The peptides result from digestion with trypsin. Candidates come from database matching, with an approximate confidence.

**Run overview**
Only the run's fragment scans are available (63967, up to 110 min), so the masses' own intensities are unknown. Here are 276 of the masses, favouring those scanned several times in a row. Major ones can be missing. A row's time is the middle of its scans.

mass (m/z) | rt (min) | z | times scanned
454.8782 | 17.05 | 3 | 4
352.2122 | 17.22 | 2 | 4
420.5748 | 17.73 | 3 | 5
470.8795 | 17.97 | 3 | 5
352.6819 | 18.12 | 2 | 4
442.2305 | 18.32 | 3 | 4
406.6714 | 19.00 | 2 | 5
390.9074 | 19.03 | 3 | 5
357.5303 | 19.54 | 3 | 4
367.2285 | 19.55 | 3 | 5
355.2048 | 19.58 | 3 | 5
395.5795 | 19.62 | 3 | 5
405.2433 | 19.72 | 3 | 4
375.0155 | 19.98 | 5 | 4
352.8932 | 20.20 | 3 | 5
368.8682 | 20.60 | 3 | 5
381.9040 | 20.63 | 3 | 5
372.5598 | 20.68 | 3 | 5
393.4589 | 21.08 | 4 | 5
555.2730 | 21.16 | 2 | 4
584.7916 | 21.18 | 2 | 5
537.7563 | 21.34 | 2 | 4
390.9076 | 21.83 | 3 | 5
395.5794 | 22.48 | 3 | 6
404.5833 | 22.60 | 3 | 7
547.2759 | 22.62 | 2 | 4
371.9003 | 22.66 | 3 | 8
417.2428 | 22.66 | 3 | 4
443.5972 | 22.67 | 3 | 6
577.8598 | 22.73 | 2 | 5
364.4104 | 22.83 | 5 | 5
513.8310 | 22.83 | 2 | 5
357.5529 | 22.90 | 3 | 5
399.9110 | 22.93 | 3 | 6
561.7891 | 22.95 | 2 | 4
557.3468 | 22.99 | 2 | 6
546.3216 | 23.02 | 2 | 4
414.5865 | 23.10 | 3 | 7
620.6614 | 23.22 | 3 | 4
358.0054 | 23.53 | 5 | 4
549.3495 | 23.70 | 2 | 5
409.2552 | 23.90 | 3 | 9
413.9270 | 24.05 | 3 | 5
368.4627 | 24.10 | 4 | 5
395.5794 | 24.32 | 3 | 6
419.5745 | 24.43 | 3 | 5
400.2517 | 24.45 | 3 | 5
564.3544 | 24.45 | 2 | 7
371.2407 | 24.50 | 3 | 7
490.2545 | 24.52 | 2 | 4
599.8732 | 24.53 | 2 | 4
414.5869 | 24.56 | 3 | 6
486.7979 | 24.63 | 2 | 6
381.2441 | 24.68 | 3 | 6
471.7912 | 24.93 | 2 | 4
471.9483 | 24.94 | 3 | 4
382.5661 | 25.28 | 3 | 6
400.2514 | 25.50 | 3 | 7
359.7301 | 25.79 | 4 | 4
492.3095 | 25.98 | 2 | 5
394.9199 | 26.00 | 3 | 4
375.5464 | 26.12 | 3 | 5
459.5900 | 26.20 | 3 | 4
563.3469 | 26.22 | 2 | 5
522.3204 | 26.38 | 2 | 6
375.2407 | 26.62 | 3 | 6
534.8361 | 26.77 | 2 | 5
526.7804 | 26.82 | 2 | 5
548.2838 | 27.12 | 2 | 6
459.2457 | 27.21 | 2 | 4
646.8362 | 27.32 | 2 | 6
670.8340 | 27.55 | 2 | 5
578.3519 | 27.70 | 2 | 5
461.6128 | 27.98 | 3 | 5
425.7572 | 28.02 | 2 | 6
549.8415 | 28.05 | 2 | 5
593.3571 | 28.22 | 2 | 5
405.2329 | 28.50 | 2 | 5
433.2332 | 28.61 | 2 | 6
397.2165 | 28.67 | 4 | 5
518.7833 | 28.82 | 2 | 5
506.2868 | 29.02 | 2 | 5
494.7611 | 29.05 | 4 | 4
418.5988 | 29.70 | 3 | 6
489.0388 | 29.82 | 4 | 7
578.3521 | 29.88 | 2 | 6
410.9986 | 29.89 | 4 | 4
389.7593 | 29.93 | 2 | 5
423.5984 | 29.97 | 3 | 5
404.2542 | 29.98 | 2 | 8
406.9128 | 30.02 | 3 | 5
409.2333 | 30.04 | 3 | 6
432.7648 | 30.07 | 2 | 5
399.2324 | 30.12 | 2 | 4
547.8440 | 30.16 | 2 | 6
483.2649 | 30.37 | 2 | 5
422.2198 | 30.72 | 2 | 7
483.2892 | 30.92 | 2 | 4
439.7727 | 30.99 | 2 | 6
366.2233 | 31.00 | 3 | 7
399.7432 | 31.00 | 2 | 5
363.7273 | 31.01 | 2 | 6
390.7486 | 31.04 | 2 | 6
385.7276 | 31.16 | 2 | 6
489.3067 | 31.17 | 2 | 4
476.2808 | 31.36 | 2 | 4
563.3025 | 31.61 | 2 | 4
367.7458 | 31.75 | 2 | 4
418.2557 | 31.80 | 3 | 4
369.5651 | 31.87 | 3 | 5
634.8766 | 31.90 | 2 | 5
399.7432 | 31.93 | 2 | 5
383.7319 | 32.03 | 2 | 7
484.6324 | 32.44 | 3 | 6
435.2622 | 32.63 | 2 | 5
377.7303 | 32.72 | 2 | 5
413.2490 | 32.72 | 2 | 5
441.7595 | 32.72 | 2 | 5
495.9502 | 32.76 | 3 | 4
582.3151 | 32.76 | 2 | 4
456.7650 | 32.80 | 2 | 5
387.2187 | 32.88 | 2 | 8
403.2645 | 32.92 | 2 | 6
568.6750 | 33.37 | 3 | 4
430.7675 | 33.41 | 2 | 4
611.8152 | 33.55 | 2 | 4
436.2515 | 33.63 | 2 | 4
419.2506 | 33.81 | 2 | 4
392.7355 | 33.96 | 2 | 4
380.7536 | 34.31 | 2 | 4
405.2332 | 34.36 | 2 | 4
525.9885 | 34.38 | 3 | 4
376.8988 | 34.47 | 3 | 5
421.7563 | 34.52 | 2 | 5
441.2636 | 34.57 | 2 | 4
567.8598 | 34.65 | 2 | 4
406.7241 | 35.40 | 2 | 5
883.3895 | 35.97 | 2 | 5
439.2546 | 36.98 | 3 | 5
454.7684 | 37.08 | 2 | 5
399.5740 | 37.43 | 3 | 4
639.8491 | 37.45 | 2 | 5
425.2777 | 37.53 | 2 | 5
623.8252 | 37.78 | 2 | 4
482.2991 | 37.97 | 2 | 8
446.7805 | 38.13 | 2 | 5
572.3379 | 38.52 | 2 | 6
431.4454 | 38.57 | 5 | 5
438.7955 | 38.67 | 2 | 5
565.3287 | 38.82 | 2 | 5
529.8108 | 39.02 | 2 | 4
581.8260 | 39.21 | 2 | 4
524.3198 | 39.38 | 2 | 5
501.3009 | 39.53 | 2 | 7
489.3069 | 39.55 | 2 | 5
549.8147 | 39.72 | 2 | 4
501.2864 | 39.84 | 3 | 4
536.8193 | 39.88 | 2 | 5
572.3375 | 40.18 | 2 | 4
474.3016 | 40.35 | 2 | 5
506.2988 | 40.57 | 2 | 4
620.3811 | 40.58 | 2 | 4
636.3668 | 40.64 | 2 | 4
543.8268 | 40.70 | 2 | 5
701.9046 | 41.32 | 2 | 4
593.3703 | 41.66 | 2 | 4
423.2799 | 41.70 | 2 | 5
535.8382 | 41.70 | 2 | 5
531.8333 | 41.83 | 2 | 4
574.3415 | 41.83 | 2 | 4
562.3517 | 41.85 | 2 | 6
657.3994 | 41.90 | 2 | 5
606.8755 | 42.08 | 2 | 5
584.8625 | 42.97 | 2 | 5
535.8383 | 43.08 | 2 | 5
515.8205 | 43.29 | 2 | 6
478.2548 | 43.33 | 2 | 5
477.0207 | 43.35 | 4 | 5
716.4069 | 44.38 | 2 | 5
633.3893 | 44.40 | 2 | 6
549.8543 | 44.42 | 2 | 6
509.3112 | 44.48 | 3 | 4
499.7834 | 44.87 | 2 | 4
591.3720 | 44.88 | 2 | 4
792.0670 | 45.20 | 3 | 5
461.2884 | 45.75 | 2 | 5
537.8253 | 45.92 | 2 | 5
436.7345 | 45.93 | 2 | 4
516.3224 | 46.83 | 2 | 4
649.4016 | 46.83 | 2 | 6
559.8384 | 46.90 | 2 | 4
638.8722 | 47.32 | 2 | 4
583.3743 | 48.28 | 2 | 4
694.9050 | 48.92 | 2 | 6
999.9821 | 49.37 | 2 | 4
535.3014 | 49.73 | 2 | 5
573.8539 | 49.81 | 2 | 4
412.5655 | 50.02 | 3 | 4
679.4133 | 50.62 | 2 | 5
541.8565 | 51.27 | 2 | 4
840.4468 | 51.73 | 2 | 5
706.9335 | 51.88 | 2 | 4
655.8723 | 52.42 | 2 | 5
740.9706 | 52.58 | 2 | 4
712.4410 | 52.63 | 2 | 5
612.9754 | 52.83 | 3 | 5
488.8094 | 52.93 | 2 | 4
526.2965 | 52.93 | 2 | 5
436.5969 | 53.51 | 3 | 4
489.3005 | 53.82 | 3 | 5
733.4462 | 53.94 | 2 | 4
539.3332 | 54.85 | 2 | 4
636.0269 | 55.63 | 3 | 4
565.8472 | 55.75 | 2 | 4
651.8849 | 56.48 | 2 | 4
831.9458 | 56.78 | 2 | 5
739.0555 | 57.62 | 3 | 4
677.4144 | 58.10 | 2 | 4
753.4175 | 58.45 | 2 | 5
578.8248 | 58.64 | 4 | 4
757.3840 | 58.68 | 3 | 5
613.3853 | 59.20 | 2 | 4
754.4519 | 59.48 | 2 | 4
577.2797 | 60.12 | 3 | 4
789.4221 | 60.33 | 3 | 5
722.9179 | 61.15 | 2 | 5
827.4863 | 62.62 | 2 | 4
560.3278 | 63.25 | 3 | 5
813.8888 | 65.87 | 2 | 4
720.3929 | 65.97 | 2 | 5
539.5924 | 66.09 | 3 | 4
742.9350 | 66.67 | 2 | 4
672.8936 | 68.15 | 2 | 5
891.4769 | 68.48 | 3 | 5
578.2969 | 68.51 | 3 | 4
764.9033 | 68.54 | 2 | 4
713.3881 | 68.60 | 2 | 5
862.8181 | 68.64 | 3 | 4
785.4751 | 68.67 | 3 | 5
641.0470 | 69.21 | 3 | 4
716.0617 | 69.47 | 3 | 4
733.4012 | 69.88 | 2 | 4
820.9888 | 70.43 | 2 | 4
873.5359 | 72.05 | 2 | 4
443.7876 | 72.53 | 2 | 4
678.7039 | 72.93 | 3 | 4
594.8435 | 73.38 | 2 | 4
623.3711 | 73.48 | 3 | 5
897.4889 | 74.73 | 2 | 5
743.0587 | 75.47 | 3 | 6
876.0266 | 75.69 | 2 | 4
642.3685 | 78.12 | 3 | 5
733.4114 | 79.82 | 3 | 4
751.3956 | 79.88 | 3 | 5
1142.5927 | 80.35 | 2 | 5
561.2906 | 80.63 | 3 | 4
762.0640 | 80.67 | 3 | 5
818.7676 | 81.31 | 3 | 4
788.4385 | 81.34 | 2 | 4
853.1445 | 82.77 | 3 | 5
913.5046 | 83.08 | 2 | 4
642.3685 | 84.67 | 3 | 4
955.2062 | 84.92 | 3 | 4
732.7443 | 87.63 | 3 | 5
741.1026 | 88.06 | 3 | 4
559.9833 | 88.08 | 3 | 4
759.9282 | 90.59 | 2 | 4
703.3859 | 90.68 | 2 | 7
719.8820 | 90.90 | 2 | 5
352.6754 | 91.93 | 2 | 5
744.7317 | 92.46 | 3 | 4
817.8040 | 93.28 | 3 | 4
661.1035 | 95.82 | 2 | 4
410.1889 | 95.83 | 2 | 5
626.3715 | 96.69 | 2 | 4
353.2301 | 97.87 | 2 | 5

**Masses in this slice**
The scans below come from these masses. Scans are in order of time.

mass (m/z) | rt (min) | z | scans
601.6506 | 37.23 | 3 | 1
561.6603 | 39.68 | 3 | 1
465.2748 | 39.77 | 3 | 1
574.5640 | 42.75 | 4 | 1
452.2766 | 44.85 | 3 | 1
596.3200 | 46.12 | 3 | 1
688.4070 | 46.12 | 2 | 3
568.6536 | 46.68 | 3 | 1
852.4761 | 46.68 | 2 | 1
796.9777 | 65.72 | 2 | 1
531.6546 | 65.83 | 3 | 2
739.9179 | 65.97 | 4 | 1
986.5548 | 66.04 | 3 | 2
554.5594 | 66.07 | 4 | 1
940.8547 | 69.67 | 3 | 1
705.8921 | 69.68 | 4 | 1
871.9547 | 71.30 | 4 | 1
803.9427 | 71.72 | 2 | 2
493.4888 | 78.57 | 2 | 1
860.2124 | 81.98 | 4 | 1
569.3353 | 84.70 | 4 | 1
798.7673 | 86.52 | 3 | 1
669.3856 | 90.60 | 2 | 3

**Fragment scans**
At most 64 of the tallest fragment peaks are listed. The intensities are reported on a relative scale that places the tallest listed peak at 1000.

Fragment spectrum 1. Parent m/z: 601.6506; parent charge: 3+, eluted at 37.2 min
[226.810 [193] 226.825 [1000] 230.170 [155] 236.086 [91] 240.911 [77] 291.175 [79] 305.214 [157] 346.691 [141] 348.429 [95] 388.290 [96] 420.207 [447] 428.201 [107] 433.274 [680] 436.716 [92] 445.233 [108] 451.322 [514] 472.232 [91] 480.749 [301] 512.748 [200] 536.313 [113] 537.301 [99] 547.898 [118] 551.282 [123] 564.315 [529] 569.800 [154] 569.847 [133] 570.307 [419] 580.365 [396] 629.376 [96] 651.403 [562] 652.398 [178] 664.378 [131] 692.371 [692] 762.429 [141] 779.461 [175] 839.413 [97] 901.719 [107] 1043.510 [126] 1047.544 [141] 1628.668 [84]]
ID: [+304.2071]-QMQM[+15.9949]NAQAEK[+304.2071] (very strong, 99%)
Identified fragments: 451.322 [y1]; 580.365 [y2]; 651.403 [y3]; 779.461 [y4]; 433.274 [b1]; 564.315 [b2]; 692.371 [b3]; 839.413 [b4]; 762.429 [y4-NH3]; 664.378 [a3]; 305.214 [tag ion]

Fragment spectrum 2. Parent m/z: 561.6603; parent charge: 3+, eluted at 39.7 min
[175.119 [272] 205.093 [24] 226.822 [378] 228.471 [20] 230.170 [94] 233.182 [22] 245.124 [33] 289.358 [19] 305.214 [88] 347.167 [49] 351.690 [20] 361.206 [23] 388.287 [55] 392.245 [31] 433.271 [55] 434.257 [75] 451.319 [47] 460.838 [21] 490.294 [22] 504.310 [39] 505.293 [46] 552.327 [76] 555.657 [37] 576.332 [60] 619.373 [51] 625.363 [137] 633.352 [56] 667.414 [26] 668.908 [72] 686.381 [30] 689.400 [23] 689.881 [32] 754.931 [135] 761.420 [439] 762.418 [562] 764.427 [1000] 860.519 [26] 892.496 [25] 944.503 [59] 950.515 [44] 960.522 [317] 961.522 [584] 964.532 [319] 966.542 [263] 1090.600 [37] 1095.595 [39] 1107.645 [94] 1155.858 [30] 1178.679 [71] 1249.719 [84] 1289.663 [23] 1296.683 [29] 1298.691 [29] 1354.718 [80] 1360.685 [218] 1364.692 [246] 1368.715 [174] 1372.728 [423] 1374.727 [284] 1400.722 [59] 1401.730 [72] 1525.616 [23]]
ID: [+304.2071]-EAAGSALK[+304.2071]GDR (strong, 95%)
Identified fragments: 175.119 [y1]; 347.167 [y3]; 1107.645 [y8]; 1178.679 [y9]; 1249.719 [y10]; 625.363 [y10++]; 434.257 [b1]; 505.293 [b2]; 576.332 [b3]; 633.352 [b4]; 668.908 [b8++]; 754.931 [b10++]; 555.657 [precursor-H2O+++]; 305.214 [tag ion]

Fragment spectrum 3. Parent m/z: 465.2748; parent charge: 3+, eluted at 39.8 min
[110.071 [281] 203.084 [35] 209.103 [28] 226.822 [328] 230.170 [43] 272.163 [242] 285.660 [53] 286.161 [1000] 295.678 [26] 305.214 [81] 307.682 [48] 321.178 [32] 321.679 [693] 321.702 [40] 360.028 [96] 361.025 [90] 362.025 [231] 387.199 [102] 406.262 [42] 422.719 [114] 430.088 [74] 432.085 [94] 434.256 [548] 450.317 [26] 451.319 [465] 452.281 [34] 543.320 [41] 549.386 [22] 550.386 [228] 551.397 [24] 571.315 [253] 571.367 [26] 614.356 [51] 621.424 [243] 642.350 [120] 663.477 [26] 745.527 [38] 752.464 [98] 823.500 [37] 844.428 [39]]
ID: [+304.2071]-EHAMAVK[+304.2071] (very strong, 99%)
Identified fragments: 451.319 [y1]; 550.386 [y2]; 621.424 [y3]; 752.464 [y4]; 823.500 [y5]; 434.256 [b1]; 571.315 [b2]; 286.161 [b2++]; 642.350 [b3]; 321.679 [b3++]; 387.199 [b4++]; 844.428 [b5]; 422.719 [b5++]; 406.262 [a1]; 543.320 [a2]; 614.356 [a3]; 203.084 [int(AM)]; 209.103 [int(HA)]; 110.071 [H immonium]; 305.214 [tag ion]

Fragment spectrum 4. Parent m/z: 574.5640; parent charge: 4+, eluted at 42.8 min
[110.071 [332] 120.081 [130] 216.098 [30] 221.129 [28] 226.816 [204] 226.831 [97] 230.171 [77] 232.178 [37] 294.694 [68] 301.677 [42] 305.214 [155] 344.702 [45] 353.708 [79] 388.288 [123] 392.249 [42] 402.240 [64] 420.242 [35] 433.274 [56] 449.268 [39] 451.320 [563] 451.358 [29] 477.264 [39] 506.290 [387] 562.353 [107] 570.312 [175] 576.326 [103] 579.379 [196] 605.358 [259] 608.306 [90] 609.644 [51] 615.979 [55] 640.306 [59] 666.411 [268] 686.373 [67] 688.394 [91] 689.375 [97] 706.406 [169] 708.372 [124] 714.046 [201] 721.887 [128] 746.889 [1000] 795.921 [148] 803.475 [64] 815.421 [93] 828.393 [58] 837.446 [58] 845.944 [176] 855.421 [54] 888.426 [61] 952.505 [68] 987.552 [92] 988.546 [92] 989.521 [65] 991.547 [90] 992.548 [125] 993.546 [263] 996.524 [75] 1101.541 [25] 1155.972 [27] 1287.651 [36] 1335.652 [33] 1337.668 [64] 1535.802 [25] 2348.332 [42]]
ID: [+304.2071]-SGGVTFAARPQ[+0.9840]DHSQK[+304.2071] (strong, 95%)
Identified fragments: 451.320 [y1]; 579.379 [y2]; 666.411 [y3]; 803.475 [y4]; 402.240 [y4++]; 686.373 [y9++]; 721.887 [y10++]; 845.944 [y12++]; 952.505 [y15++]; 392.249 [b1]; 449.268 [b2]; 506.290 [b3]; 605.358 [b4]; 706.406 [b5]; 576.326 [b9++]; 689.375 [b11++]; 746.889 [b12++]; 815.421 [b13++]; 562.353 [y2-NH3]; 688.394 [b5-H2O]; 570.312 [precursor-NH3++++]; 216.098 [int(SQ)]; 110.071 [H immonium]; 120.081 [F immonium]; 305.214 [tag ion]

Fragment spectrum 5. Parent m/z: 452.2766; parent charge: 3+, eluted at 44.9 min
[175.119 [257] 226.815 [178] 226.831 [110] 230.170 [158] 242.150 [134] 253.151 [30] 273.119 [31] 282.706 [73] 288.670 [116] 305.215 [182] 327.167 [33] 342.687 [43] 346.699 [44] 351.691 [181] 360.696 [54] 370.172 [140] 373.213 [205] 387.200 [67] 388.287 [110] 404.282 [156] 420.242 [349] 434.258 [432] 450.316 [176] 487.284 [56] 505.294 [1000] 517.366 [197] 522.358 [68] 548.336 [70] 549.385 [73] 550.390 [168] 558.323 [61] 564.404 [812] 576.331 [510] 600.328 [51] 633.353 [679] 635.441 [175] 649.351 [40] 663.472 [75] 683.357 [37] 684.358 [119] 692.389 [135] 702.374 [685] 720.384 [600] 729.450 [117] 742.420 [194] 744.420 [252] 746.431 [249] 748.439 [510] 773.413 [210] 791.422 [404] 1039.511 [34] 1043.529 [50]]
Against scan 2, the neutral mass is about 328.15 Da lighter. Shared peaks include scan 2's b1, b2, b3 and b4.
ID: [+304.2071]-EAAGSALK[+304.2071] (very strong, 99%)
Identified fragments: 564.404 [y2]; 282.706 [y2++]; 635.441 [y3]; 434.258 [b1]; 505.294 [b2]; 576.331 [b3]; 633.353 [b4]; 720.384 [b5]; 791.422 [b6]; 487.284 [b2-H2O]; 558.323 [b3-H2O]; 702.374 [b5-H2O]; 773.413 [b6-H2O]; 548.336 [a3]; 692.389 [a5]; 305.215 [tag ion]

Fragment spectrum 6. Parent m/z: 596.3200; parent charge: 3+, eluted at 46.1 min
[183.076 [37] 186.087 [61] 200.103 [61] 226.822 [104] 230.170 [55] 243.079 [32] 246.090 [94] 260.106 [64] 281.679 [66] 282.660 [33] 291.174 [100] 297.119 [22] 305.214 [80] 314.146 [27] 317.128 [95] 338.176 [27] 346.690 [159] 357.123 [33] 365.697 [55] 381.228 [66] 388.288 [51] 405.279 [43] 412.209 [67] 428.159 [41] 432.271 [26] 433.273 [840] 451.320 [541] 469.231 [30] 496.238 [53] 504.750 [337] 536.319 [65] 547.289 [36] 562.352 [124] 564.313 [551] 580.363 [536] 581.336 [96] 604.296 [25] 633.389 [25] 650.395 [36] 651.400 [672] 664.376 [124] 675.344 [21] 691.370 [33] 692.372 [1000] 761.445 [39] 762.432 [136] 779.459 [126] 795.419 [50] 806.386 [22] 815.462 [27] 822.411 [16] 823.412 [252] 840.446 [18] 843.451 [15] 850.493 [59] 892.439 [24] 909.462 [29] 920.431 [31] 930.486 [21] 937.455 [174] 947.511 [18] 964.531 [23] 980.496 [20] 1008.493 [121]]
Compared with scan 1, the neutral mass is about 15.99 Da lighter. Recurring here: that scan's b1, b2, b3, y1, y2, y3 and y4. Moved by the same mass: scan 1's b4 to 823.412.
ID: [+304.2071]-QMQMNAQAEK[+304.2071] (very strong, 99%)
Identified fragments: 451.320 [y1]; 580.363 [y2]; 651.400 [y3]; 779.459 [y4]; 850.493 [y5]; 964.531 [y6]; 433.273 [b1]; 564.313 [b2]; 692.372 [b3]; 823.412 [b4]; 937.455 [b5]; 1008.493 [b6]; 562.352 [y2-H2O]; 281.679 [y2-H2O++]; 633.389 [y3-H2O]; 761.445 [y4-H2O]; 762.432 [y4-NH3]; 381.228 [y4-H2O++]; 947.511 [y6-NH3]; 547.289 [b2-NH3]; 675.344 [b3-NH3]; 806.386 [b4-NH3]; 920.431 [b5-NH3]; 405.279 [a1]; 536.319 [a2]; 664.376 [a3]; 795.419 [a4]; 909.462 [a5]; 980.496 [a6]; 186.087 [int(NA)]; 200.103 [int(AQ)]; 246.090 [int(MN)]; 260.106 [int(MQ)]; 314.146 [int(NAQ)]; 317.128 [int(MNA)]; 305.214 [tag ion]

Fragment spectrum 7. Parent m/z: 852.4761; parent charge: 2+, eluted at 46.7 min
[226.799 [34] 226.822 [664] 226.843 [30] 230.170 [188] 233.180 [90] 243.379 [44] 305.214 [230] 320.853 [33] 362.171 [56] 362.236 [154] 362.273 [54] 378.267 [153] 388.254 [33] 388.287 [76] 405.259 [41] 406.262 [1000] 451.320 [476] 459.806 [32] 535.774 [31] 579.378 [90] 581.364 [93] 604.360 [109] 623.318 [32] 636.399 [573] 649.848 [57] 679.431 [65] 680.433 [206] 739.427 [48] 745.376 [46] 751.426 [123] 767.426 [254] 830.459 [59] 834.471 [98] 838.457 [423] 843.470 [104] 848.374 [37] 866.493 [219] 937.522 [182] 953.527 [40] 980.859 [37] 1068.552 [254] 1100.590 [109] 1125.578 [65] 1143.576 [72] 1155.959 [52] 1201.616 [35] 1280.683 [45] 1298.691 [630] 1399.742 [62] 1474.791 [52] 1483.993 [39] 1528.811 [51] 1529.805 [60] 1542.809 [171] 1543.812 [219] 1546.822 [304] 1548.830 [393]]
ID: [+304.2071]-TPTYVSDGQK[+304.2071] (very strong, 99%)
Identified fragments: 451.320 [y1]; 579.378 [y2]; 636.399 [y3]; 751.426 [y4]; 838.457 [y5]; 937.522 [y6]; 1100.590 [y7]; 1298.691 [y9]; 649.848 [y9++]; 406.262 [b1]; 604.360 [b3]; 767.426 [b4]; 866.493 [b5]; 953.527 [b6]; 1068.552 [b7]; 1125.578 [b8]; 1280.683 [y9-H2O]; 378.267 [a1]; 739.427 [a4]; 843.470 [precursor-H2O++]; 362.171 [int(PTY)]; 305.214 [tag ion]

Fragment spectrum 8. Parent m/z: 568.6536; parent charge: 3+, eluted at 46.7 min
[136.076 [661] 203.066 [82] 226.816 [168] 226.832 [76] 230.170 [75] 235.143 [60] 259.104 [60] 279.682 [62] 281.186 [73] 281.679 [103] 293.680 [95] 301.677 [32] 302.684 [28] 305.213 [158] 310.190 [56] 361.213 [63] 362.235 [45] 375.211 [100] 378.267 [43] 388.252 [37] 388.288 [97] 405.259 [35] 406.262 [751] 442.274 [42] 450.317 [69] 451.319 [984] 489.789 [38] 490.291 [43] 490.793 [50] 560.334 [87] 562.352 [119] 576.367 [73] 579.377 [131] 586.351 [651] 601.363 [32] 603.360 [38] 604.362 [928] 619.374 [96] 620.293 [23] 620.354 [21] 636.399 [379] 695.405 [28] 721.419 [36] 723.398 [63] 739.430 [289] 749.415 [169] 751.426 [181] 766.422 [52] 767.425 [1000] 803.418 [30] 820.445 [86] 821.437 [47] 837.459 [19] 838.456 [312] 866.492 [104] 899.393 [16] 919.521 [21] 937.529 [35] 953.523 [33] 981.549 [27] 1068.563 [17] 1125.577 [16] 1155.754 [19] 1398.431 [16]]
The same neutral mass as scan 7, in a different charge state and at about the same time. Shared peaks include that scan's b6, b8, y1, y2, y3, y4, y5 and y6.
ID: [+304.2071]-TPTYVSDGQK[+304.2071] (very strong, 99%)
Identified fragments: 451.319 [y1]; 579.377 [y2]; 636.399 [y3]; 751.426 [y4]; 838.456 [y5]; 937.529 [y6]; 406.262 [b1]; 604.362 [b3]; 767.425 [b4]; 866.492 [b5]; 953.523 [b6]; 1125.577 [b8]; 562.352 [y2-NH3]; 281.679 [y2-NH3++]; 619.374 [y3-NH3]; 310.190 [y3-NH3++]; 820.445 [y5-H2O]; 821.437 [y5-NH3]; 919.521 [y6-H2O]; 586.351 [b3-H2O]; 749.415 [b4-H2O]; 378.267 [a1]; 576.367 [a3]; 739.430 [a4]; 203.066 [int(SD)]; 136.076 [Y immonium]; 305.213 [tag ion]

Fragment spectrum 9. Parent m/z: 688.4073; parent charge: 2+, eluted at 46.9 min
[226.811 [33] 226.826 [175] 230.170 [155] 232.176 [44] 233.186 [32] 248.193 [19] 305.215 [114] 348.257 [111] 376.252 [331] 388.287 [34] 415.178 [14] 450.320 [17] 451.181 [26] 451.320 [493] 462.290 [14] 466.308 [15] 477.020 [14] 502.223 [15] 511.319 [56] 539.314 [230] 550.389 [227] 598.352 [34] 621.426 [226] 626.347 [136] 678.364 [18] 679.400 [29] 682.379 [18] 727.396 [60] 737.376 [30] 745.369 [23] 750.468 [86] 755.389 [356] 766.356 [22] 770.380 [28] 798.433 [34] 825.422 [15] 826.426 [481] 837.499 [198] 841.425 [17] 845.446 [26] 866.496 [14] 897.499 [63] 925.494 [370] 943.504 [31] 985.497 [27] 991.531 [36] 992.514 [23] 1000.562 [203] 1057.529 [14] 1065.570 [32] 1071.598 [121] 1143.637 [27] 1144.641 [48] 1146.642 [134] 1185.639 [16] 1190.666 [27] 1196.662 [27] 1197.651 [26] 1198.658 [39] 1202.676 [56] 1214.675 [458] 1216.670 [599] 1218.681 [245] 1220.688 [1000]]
ID: [+304.2071]-AYSEAVK[+304.2071] (very strong, 99%)
Identified fragments: 451.320 [y1]; 550.389 [y2]; 621.426 [y3]; 750.468 [y4]; 837.499 [y5]; 1000.562 [y6]; 376.252 [b1]; 539.314 [b2]; 626.347 [b3]; 755.389 [b4]; 826.426 [b5]; 925.494 [b6]; 737.376 [b4-H2O]; 348.257 [a1]; 511.319 [a2]; 598.352 [a3]; 727.396 [a4]; 798.433 [a5]; 897.499 [a6]; 679.400 [precursor-H2O++]; 451.181 [int(YSEA)]; 305.215 [tag ion]

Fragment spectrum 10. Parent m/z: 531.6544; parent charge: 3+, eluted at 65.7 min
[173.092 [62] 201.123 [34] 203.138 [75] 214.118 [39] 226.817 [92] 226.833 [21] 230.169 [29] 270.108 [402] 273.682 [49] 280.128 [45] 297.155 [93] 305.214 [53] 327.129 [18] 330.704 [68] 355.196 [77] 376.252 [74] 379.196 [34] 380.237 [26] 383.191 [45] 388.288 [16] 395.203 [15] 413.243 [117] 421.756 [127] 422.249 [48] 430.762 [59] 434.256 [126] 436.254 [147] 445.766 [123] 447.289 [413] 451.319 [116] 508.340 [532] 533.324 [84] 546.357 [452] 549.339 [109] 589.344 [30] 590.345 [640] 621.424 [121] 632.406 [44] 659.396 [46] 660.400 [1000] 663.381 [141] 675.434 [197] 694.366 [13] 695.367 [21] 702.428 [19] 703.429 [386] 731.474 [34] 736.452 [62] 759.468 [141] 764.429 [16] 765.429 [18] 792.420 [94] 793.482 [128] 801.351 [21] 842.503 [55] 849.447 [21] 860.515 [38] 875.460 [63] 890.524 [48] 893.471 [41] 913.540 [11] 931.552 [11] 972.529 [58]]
ID: [+304.2071]-EVGIPGDLGK[+304.2071] (moderate, 65%); else [+304.2071]-DIGIPGDLGK[+304.2071] (very weak, 35%)
Different peptides fit this precursor.
Identified fragments (best match): 451.319 [y1]; 508.340 [y2]; 621.424 [y3]; 736.452 [y4]; 890.524 [y6]; 445.766 [y6++]; 434.256 [b1]; 533.324 [b2]; 590.345 [b3]; 703.429 [b4]; 972.529 [b7]; 675.434 [a4]; 270.108 [int(PGD)]; 383.191 [int(IPGD)]; 305.214 [tag ion]

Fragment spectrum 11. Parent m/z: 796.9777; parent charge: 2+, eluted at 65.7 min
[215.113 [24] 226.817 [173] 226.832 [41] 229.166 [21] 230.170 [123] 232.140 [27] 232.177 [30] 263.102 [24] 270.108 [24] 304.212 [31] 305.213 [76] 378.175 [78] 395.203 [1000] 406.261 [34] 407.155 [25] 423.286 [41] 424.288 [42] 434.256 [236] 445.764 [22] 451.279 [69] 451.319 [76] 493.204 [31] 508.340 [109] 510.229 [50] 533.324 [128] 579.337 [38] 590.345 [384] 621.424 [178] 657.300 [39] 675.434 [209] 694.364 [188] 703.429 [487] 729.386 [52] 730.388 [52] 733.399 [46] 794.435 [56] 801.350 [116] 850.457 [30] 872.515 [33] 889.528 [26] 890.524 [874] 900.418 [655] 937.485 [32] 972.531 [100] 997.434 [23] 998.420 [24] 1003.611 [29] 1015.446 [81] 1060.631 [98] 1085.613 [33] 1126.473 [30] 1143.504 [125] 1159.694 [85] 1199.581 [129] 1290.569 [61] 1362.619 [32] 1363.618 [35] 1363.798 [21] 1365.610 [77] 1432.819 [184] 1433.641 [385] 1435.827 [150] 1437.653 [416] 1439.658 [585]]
ID: [+304.2071]-EVGIPGDLGK[+304.2071] (very strong, 98%)
Identified fragments: 451.319 [y1]; 508.340 [y2]; 621.424 [y3]; 890.524 [y6]; 445.764 [y6++]; 1003.611 [y7]; 1060.631 [y8]; 1159.694 [y9]; 434.256 [b1]; 533.324 [b2]; 590.345 [b3]; 703.429 [b4]; 972.531 [b7]; 1085.613 [b8]; 872.515 [y6-H2O]; 406.261 [a1]; 675.434 [a4]; 270.108 [int(PGD)]; 305.213 [tag ion]

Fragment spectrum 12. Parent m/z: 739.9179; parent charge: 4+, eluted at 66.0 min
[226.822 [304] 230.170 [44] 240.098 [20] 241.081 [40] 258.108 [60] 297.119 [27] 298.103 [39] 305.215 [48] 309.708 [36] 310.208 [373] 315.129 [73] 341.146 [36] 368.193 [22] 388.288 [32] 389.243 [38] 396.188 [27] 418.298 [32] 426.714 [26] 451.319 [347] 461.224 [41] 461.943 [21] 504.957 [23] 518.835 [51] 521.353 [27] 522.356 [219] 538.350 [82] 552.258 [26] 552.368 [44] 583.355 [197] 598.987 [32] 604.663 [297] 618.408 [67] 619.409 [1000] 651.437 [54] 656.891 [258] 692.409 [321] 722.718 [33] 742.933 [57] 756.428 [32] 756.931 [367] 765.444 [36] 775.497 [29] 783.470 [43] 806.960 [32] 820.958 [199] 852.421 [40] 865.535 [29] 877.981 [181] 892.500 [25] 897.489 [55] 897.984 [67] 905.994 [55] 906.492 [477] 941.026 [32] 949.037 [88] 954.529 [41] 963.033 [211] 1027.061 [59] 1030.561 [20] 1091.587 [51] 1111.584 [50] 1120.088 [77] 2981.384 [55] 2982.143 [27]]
ID: [+304.2071]-LADK[+304.2071]EFAEQNGLQEGVPAK[+304.2071] (very strong, 99%)
Identified fragments: 451.319 [y1]; 522.356 [y2]; 619.409 [y3]; 310.208 [y3++]; 775.497 [y5]; 418.298 [b1]; 518.835 [b4++]; 583.355 [b5++]; 656.891 [b6++]; 692.409 [b7++]; 756.931 [b8++]; 820.958 [b9++]; 877.981 [b10++]; 906.492 [b11++]; 963.033 [b12++]; 1027.061 [b13++]; 1091.587 [b14++]; 1120.088 [b15++]; 897.489 [b11-H2O++]; 897.984 [b11-NH3++]; 954.529 [b12-NH3++]; 1111.584 [b15-NH3++]; 240.098 [int(EQ-H2O)]; 258.108 [int(EQ)]; 297.119 [int(QEG-H2O)]; 315.129 [int(QEG)]; 305.215 [tag ion]

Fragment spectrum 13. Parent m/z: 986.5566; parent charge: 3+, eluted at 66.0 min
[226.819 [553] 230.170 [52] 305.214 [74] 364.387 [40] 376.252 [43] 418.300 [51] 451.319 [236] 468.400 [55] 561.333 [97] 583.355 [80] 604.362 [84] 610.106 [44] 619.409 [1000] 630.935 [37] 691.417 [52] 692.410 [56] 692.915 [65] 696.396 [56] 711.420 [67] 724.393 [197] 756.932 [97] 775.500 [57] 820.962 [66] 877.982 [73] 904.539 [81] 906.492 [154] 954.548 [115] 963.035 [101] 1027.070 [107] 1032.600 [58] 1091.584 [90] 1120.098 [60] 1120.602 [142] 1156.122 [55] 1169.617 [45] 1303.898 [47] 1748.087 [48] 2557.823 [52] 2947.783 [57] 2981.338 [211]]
ID: [+304.2071]-LADK[+304.2071]EFAEQNGLQEGVPAK[+304.2071] via the M+1 peak (very strong, 99%)
Identified fragments: 451.319 [y1]; 619.409 [y3]; 775.500 [y5]; 904.539 [y6]; 1032.600 [y7]; 418.300 [b1]; 604.362 [b3]; 583.355 [b5++]; 692.410 [b7++]; 756.932 [b8++]; 820.962 [b9++]; 877.982 [b10++]; 906.492 [b11++]; 963.035 [b12++]; 1027.070 [b13++]; 1091.584 [b14++]; 1120.098 [b15++]; 305.214 [tag ion]; 692.915 [b7++ 13C]; 1120.602 [b15++ 13C]

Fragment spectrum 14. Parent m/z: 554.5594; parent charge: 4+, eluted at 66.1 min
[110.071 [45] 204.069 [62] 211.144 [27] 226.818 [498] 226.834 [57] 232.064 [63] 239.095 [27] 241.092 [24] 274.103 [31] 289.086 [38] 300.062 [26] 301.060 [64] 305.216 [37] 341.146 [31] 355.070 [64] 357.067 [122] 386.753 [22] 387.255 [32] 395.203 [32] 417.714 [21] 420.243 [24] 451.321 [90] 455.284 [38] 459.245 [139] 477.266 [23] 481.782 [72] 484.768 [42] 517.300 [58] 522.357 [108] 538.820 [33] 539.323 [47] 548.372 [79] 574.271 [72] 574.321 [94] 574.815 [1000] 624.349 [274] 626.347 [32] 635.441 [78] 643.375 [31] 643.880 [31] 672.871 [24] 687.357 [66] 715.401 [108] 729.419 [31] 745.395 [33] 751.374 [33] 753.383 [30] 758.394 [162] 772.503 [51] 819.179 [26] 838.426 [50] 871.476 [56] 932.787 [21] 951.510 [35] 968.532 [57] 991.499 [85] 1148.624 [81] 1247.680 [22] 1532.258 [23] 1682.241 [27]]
ID: [+304.2071]-IRETSAADVPLAIDHFR (very strong, 99%)
Identified fragments: 459.245 [y3]; 574.271 [y4]; 687.357 [y5]; 758.394 [y6]; 871.476 [y7]; 968.532 [y8]; 484.768 [y8++]; 481.782 [b6++]; 517.300 [b7++]; 1148.624 [b8]; 574.815 [b8++]; 1247.680 [b9]; 624.349 [b9++]; 672.871 [b10++]; 729.419 [b11++]; 951.510 [y8-NH3]; 211.144 [int(PL)]; 110.071 [H immonium]; 305.216 [tag ion]

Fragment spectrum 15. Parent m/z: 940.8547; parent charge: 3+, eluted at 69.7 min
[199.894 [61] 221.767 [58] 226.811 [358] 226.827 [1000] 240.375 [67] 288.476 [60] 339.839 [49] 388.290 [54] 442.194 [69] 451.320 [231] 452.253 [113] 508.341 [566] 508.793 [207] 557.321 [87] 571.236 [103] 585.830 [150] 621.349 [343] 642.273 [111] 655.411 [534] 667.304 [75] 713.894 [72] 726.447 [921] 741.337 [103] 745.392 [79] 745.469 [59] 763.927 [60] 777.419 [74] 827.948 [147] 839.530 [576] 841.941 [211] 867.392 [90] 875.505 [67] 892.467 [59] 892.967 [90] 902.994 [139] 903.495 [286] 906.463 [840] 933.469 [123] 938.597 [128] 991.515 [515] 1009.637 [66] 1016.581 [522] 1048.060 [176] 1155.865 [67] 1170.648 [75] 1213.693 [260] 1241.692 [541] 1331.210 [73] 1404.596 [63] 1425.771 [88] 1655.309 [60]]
ID: [+304.2071]-RQANELPGAPSQEEAVIAFGK[+304.2071] (very strong, 99%)
Identified fragments: 451.320 [y1]; 508.341 [y2]; 655.411 [y3]; 726.447 [y4]; 839.530 [y5]; 938.597 [y6]; 1009.637 [y7]; 902.994 [y15++]; 903.495 [b5]; 452.253 [b5++]; 1016.581 [b6]; 508.793 [b6++]; 557.321 [b7++]; 1170.648 [b8]; 585.830 [b8++]; 1241.692 [b9]; 621.349 [b9++]; 1425.771 [b11]; 777.419 [b12++]; 841.941 [b13++]; 906.463 [b14++]; 991.515 [b16++]; 1048.060 [b17++]; 933.469 [b15-NH3++]; 875.505 [a5]; 1213.693 [a9]; 442.194 [int(PSQE)]; 571.236 [int(PSQEE)]; 642.273 [int(PSQEEA)]

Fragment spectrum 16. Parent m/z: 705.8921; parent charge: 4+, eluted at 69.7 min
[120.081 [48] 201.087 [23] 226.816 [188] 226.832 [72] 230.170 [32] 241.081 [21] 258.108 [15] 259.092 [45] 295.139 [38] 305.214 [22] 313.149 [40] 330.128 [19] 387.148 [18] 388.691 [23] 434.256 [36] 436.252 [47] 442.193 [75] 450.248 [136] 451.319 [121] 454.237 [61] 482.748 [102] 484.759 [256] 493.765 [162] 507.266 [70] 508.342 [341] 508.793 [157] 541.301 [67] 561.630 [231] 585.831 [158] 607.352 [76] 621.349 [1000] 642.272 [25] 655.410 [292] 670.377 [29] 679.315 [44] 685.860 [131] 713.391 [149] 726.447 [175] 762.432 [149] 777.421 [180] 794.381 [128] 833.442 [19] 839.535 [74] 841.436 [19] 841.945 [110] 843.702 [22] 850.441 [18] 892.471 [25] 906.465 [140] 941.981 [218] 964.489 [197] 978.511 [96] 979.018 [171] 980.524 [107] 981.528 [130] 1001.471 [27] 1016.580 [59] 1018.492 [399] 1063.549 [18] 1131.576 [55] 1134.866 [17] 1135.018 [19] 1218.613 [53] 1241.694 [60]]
Same neutral mass as scan 15, at another charge and at about the same time. Recurring here: that scan's b12++, b13++, b14++, y1, y2, y3, y4 and y5.
ID: [+304.2071]-RQANELPGAPSQEEAVIAFGK[+304.2071] (very strong, 99%)
Identified fragments: 451.319 [y1]; 508.342 [y2]; 655.410 [y3]; 726.447 [y4]; 839.535 [y5]; 1016.580 [b6]; 508.793 [b6++]; 585.831 [b8++]; 1241.694 [b9]; 621.349 [b9++]; 713.391 [b11++]; 777.421 [b12++]; 841.945 [b13++]; 906.465 [b14++]; 941.981 [b15++]; 201.087 [int(EA)]; 241.081 [int(EE-H2O)]; 258.108 [int(QE)]; 259.092 [int(EE)]; 295.139 [int(PSQ-H2O)]; 313.149 [int(PSQ)]; 330.128 [int(EEA)]; 387.148 [int(QEE)]; 442.193 [int(PSQE)]; 642.272 [int(PSQEEA)]; 120.081 [F immonium]; 305.214 [tag ion]
Probably mixed in: [+304.2071]-ELTNHSLPEIGDAFGGR (3+), giving 507.266 [y5]; 679.315 [y7]; 762.432 [b4]; 1018.492 [y10]; 1131.576 [y11]; 1218.613 [y12]

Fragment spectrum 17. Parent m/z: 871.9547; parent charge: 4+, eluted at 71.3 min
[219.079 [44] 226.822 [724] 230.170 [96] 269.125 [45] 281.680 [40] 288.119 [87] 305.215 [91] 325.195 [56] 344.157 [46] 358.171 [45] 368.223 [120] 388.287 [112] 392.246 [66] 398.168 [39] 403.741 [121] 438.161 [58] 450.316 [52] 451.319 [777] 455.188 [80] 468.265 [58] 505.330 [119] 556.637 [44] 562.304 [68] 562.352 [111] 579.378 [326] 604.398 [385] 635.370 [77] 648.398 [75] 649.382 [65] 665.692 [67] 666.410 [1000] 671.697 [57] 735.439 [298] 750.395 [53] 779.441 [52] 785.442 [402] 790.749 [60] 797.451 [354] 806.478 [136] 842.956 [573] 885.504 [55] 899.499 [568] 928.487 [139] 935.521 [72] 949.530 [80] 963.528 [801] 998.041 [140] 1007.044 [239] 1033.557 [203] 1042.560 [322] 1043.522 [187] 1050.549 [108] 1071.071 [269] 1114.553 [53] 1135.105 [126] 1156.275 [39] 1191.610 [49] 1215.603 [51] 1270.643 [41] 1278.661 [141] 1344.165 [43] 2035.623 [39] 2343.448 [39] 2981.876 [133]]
ID: [+304.2071]-SIVMAEDSK[+304.2071]DLQSAGQTADMMSQK[+304.2071] via the M+1 peak (very strong, 99%)
Identified fragments: 451.319 [y1]; 579.378 [y2]; 666.410 [y3]; 797.451 [y4]; 928.487 [y5]; 1043.522 [y6]; 1114.553 [y7]; 1215.603 [y8]; 392.246 [b1]; 505.330 [b2]; 604.398 [b3]; 735.439 [b4]; 806.478 [b5]; 935.521 [b6]; 1050.549 [b7]; 785.442 [b9++]; 842.956 [b10++]; 899.499 [b11++]; 963.528 [b12++]; 1007.044 [b13++]; 1042.560 [b14++]; 1071.071 [b15++]; 1135.105 [b16++]; 1278.661 [b19++]; 562.352 [y2-NH3]; 281.680 [y2-NH3++]; 648.398 [y3-H2O]; 649.382 [y3-NH3]; 325.195 [y3-NH3++]; 779.441 [y4-H2O]; 998.041 [b13-H2O++]; 1033.557 [b14-H2O++]; 219.079 [int(MS)]; 288.119 [int(TAD)]; 344.157 [int(QSAG)]; 358.171 [int(AGQT)]; 635.370 [int(DSK[+304.2071])]; 750.395 [int(DSK[+304.2071]D)]; 305.215 [tag ion]

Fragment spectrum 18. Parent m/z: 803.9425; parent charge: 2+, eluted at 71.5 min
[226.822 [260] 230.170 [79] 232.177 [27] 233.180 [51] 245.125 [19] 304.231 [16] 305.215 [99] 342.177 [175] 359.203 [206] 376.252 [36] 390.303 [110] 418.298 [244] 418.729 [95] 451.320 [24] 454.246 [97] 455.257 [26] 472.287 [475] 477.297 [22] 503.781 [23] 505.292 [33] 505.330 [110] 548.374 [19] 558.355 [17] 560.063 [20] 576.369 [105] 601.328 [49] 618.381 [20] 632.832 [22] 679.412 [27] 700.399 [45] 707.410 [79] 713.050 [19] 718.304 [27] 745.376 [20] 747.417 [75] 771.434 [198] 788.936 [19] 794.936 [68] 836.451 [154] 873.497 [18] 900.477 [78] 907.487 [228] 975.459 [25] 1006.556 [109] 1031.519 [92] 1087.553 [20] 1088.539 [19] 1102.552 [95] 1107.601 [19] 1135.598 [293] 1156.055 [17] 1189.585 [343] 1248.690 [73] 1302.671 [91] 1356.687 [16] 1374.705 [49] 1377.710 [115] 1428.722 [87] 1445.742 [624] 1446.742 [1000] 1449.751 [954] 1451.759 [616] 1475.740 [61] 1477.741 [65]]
ID: [+304.2071]-LSAMEAVEIPSR (very strong, 99%)
Identified fragments: 359.203 [y3]; 472.287 [y4]; 601.328 [y5]; 700.399 [y6]; 771.434 [y7]; 900.477 [y8]; 1031.519 [y9]; 1102.552 [y10]; 1189.585 [y11]; 418.298 [b1]; 505.330 [b2]; 576.369 [b3]; 707.410 [b4]; 836.451 [b5]; 907.487 [b6]; 1006.556 [b7]; 1135.598 [b8]; 1248.690 [b9]; 245.125 [y2-NH3]; 342.177 [y3-NH3]; 455.257 [y4-NH3]; 558.355 [b3-H2O]; 390.303 [a1]; 548.374 [a3]; 679.412 [a4]; 1107.601 [a8]; 794.936 [precursor-H2O++]; 305.215 [tag ion]

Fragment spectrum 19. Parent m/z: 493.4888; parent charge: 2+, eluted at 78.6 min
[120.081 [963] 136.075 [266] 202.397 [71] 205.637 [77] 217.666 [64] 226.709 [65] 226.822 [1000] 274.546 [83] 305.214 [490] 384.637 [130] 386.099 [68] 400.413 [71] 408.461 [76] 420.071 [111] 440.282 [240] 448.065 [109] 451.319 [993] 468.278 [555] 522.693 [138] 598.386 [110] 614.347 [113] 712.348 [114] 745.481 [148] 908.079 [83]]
ID: no confident match

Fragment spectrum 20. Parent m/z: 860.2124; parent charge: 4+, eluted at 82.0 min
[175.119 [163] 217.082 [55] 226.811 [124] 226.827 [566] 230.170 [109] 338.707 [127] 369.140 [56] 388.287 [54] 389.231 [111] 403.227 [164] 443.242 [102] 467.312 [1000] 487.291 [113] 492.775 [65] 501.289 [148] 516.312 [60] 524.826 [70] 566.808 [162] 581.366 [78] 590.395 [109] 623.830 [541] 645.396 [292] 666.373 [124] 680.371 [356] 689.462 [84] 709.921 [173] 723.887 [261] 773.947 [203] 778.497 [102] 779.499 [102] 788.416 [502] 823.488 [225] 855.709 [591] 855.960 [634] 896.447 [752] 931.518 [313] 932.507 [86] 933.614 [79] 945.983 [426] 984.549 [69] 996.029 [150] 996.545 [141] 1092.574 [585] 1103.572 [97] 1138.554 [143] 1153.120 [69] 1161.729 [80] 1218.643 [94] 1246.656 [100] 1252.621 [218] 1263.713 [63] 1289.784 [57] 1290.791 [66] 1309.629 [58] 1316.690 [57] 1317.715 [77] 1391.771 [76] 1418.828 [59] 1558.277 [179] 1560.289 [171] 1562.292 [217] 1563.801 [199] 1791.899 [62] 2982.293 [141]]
ID: [+304.2071]-TNREPVMNLSESEVQEQLDNLVK[+304.2071]R via the M+1 peak (very strong, 99%)
Identified fragments: 175.119 [y1]; 933.614 [y5]; 467.312 [y5++]; 524.826 [y6++]; 1161.729 [y7]; 581.366 [y7++]; 1289.784 [y8]; 645.396 [y8++]; 1418.828 [y9]; 709.921 [y9++]; 773.947 [y10++]; 823.488 [y11++]; 931.518 [y13++]; 996.029 [y14++]; 1153.120 [y17++]; 1218.643 [y18++]; 1316.690 [y20++]; 338.707 [b3++]; 403.227 [b4++]; 501.289 [b6++]; 566.808 [b7++]; 1246.656 [b8]; 623.830 [b8++]; 680.371 [b9++]; 723.887 [b10++]; 788.416 [b11++]; 1791.899 [b13]; 896.447 [b13++]; 945.983 [b14++]; 1138.554 [b17++]; 1252.621 [b19++]; 1309.629 [b20++]; 590.395 [y2-NH3]; 689.462 [y3-NH3]; 516.312 [y6-NH3++]; 443.242 [b5-NH3++]; 984.549 [b6-NH3]; 492.775 [b6-NH3++]; 855.709 [precursor-NH3++++]; 217.082 [int(SE)]; 855.960 [precursor-NH3++++ 13C]; 1290.791 [y8 13C]

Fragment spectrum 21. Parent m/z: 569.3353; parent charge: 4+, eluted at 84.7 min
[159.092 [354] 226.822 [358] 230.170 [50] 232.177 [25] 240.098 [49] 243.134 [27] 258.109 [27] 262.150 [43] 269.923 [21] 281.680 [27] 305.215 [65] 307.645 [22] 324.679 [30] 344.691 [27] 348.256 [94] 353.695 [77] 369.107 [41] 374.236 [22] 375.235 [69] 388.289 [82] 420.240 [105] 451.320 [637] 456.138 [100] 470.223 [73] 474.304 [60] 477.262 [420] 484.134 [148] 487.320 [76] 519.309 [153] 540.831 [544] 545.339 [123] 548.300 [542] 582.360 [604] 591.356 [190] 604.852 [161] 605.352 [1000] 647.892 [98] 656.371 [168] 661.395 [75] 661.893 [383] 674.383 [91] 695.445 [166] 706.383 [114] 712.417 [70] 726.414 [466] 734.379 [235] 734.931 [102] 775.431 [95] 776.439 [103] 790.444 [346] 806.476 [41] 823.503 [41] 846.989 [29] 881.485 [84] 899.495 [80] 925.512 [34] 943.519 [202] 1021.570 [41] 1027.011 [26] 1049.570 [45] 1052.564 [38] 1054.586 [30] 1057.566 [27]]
ID: [+304.2071]-DVEK[+304.2071]ELEQLMK[+304.2071] (very strong, 99%)
Identified fragments: 451.320 [y1]; 582.360 [y2]; 695.445 [y3]; 823.503 [y4]; 420.240 [b1]; 519.309 [b2]; 540.831 [b4++]; 605.352 [b5++]; 661.893 [b6++]; 726.414 [b7++]; 790.444 [b8++]; 846.989 [b9++]; 806.476 [y4-NH3]; 240.098 [int(EQ-H2O)]; 243.134 [int(EL)]; 258.109 [int(EQ)]; 305.215 [tag ion]

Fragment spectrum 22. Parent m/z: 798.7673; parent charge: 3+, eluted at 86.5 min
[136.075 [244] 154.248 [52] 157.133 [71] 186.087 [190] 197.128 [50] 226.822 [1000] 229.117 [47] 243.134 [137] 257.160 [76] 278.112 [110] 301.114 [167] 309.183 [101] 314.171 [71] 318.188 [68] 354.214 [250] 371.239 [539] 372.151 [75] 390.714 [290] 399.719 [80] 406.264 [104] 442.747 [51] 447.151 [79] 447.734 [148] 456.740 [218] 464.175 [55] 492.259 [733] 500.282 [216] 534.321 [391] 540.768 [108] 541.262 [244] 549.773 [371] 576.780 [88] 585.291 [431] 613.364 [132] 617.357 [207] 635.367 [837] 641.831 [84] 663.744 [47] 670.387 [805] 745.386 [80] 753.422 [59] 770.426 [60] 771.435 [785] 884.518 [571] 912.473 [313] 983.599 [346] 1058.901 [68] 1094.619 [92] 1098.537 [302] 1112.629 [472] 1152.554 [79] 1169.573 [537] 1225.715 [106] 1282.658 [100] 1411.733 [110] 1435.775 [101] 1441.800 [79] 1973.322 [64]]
ID: [+304.2071]-TQTYNADAIEVLTGLEPVR (very strong, 99%)
Identified fragments: 371.239 [y3]; 500.282 [y4]; 613.364 [y5]; 670.387 [y6]; 771.435 [y7]; 884.518 [y8]; 1112.629 [y10]; 1225.715 [y11]; 406.264 [b1]; 534.321 [b2]; 635.367 [b3]; 912.473 [b5]; 1098.537 [b7]; 1169.573 [b8]; 1282.658 [b9]; 257.160 [y2-NH3]; 354.214 [y3-NH3]; 753.422 [y7-H2O]; 1094.619 [y10-H2O]; 617.357 [b3-H2O]; 1152.554 [b8-NH3]; 186.087 [int(NA)]; 197.128 [int(PV)]; 229.117 [int(EV)]; 243.134 [int(IE)]; 278.112 [int(YN)]; 301.114 [int(NAD)]; 314.171 [int(AIE)]; 372.151 [int(NADA)]; 464.175 [int(YNAD)]; 136.075 [Y immonium]

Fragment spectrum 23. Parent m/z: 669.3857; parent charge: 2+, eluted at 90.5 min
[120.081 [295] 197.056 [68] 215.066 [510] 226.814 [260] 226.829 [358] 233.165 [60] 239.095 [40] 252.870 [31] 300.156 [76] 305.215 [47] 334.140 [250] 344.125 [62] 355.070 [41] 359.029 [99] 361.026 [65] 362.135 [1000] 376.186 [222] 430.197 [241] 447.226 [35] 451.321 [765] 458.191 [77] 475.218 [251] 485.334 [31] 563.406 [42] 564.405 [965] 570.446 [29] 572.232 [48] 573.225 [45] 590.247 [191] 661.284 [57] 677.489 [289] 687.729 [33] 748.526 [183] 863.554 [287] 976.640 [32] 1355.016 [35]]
ID: TPEFDAILK[+304.2071] (very strong, 99%)
Identified fragments: 451.321 [y1]; 564.405 [y2]; 677.489 [y3]; 748.526 [y4]; 863.554 [y5]; 475.218 [b4]; 590.247 [b5]; 661.284 [b6]; 572.232 [b5-H2O]; 300.156 [a3]; 447.226 [a4]; 334.140 [int(FDA)]; 120.081 [F immonium]; 305.215 [tag ion]

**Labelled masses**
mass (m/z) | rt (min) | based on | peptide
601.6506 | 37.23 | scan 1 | [+304.2071]-QMQM[+15.9949]NAQAEK[+304.2071]
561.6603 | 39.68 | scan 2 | [+304.2071]-EAAGSALK[+304.2071]GDR
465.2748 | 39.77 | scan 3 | [+304.2071]-EHAMAVK[+304.2071]
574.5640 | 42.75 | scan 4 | [+304.2071]-SGGVTFAARPQ[+0.9840]DHSQK[+304.2071]
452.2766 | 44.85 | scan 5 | [+304.2071]-EAAGSALK[+304.2071]
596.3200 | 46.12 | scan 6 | [+304.2071]-QMQMNAQAEK[+304.2071]
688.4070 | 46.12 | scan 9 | [+304.2071]-AYSEAVK[+304.2071]
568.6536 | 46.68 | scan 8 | [+304.2071]-TPTYVSDGQK[+304.2071]
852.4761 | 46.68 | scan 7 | [+304.2071]-TPTYVSDGQK[+304.2071]
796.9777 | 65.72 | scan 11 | [+304.2071]-EVGIPGDLGK[+304.2071]
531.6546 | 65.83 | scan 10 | [+304.2071]-EVGIPGDLGK[+304.2071] (uncertain)
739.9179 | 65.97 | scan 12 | [+304.2071]-LADK[+304.2071]EFAEQNGLQEGVPAK[+304.2071]
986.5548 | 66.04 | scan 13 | [+304.2071]-LADK[+304.2071]EFAEQNGLQEGVPAK[+304.2071] via the M+1 peak
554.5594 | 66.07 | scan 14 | [+304.2071]-IRETSAADVPLAIDHFR
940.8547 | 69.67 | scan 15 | [+304.2071]-RQANELPGAPSQEEAVIAFGK[+304.2071]
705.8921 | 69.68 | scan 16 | [+304.2071]-RQANELPGAPSQEEAVIAFGK[+304.2071]
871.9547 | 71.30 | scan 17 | [+304.2071]-SIVMAEDSK[+304.2071]DLQSAGQTADMMSQK[+304.2071] via the M+1 peak
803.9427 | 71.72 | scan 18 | [+304.2071]-LSAMEAVEIPSR
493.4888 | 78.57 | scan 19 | not assigned
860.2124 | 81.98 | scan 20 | [+304.2071]-TNREPVMNLSESEVQEQLDNLVK[+304.2071]R via the M+1 peak
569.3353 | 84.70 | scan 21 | [+304.2071]-DVEK[+304.2071]ELEQLMK[+304.2071]
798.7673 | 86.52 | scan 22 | [+304.2071]-TQTYNADAIEVLTGLEPVR
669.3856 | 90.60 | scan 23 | TPEFDAILK[+304.2071]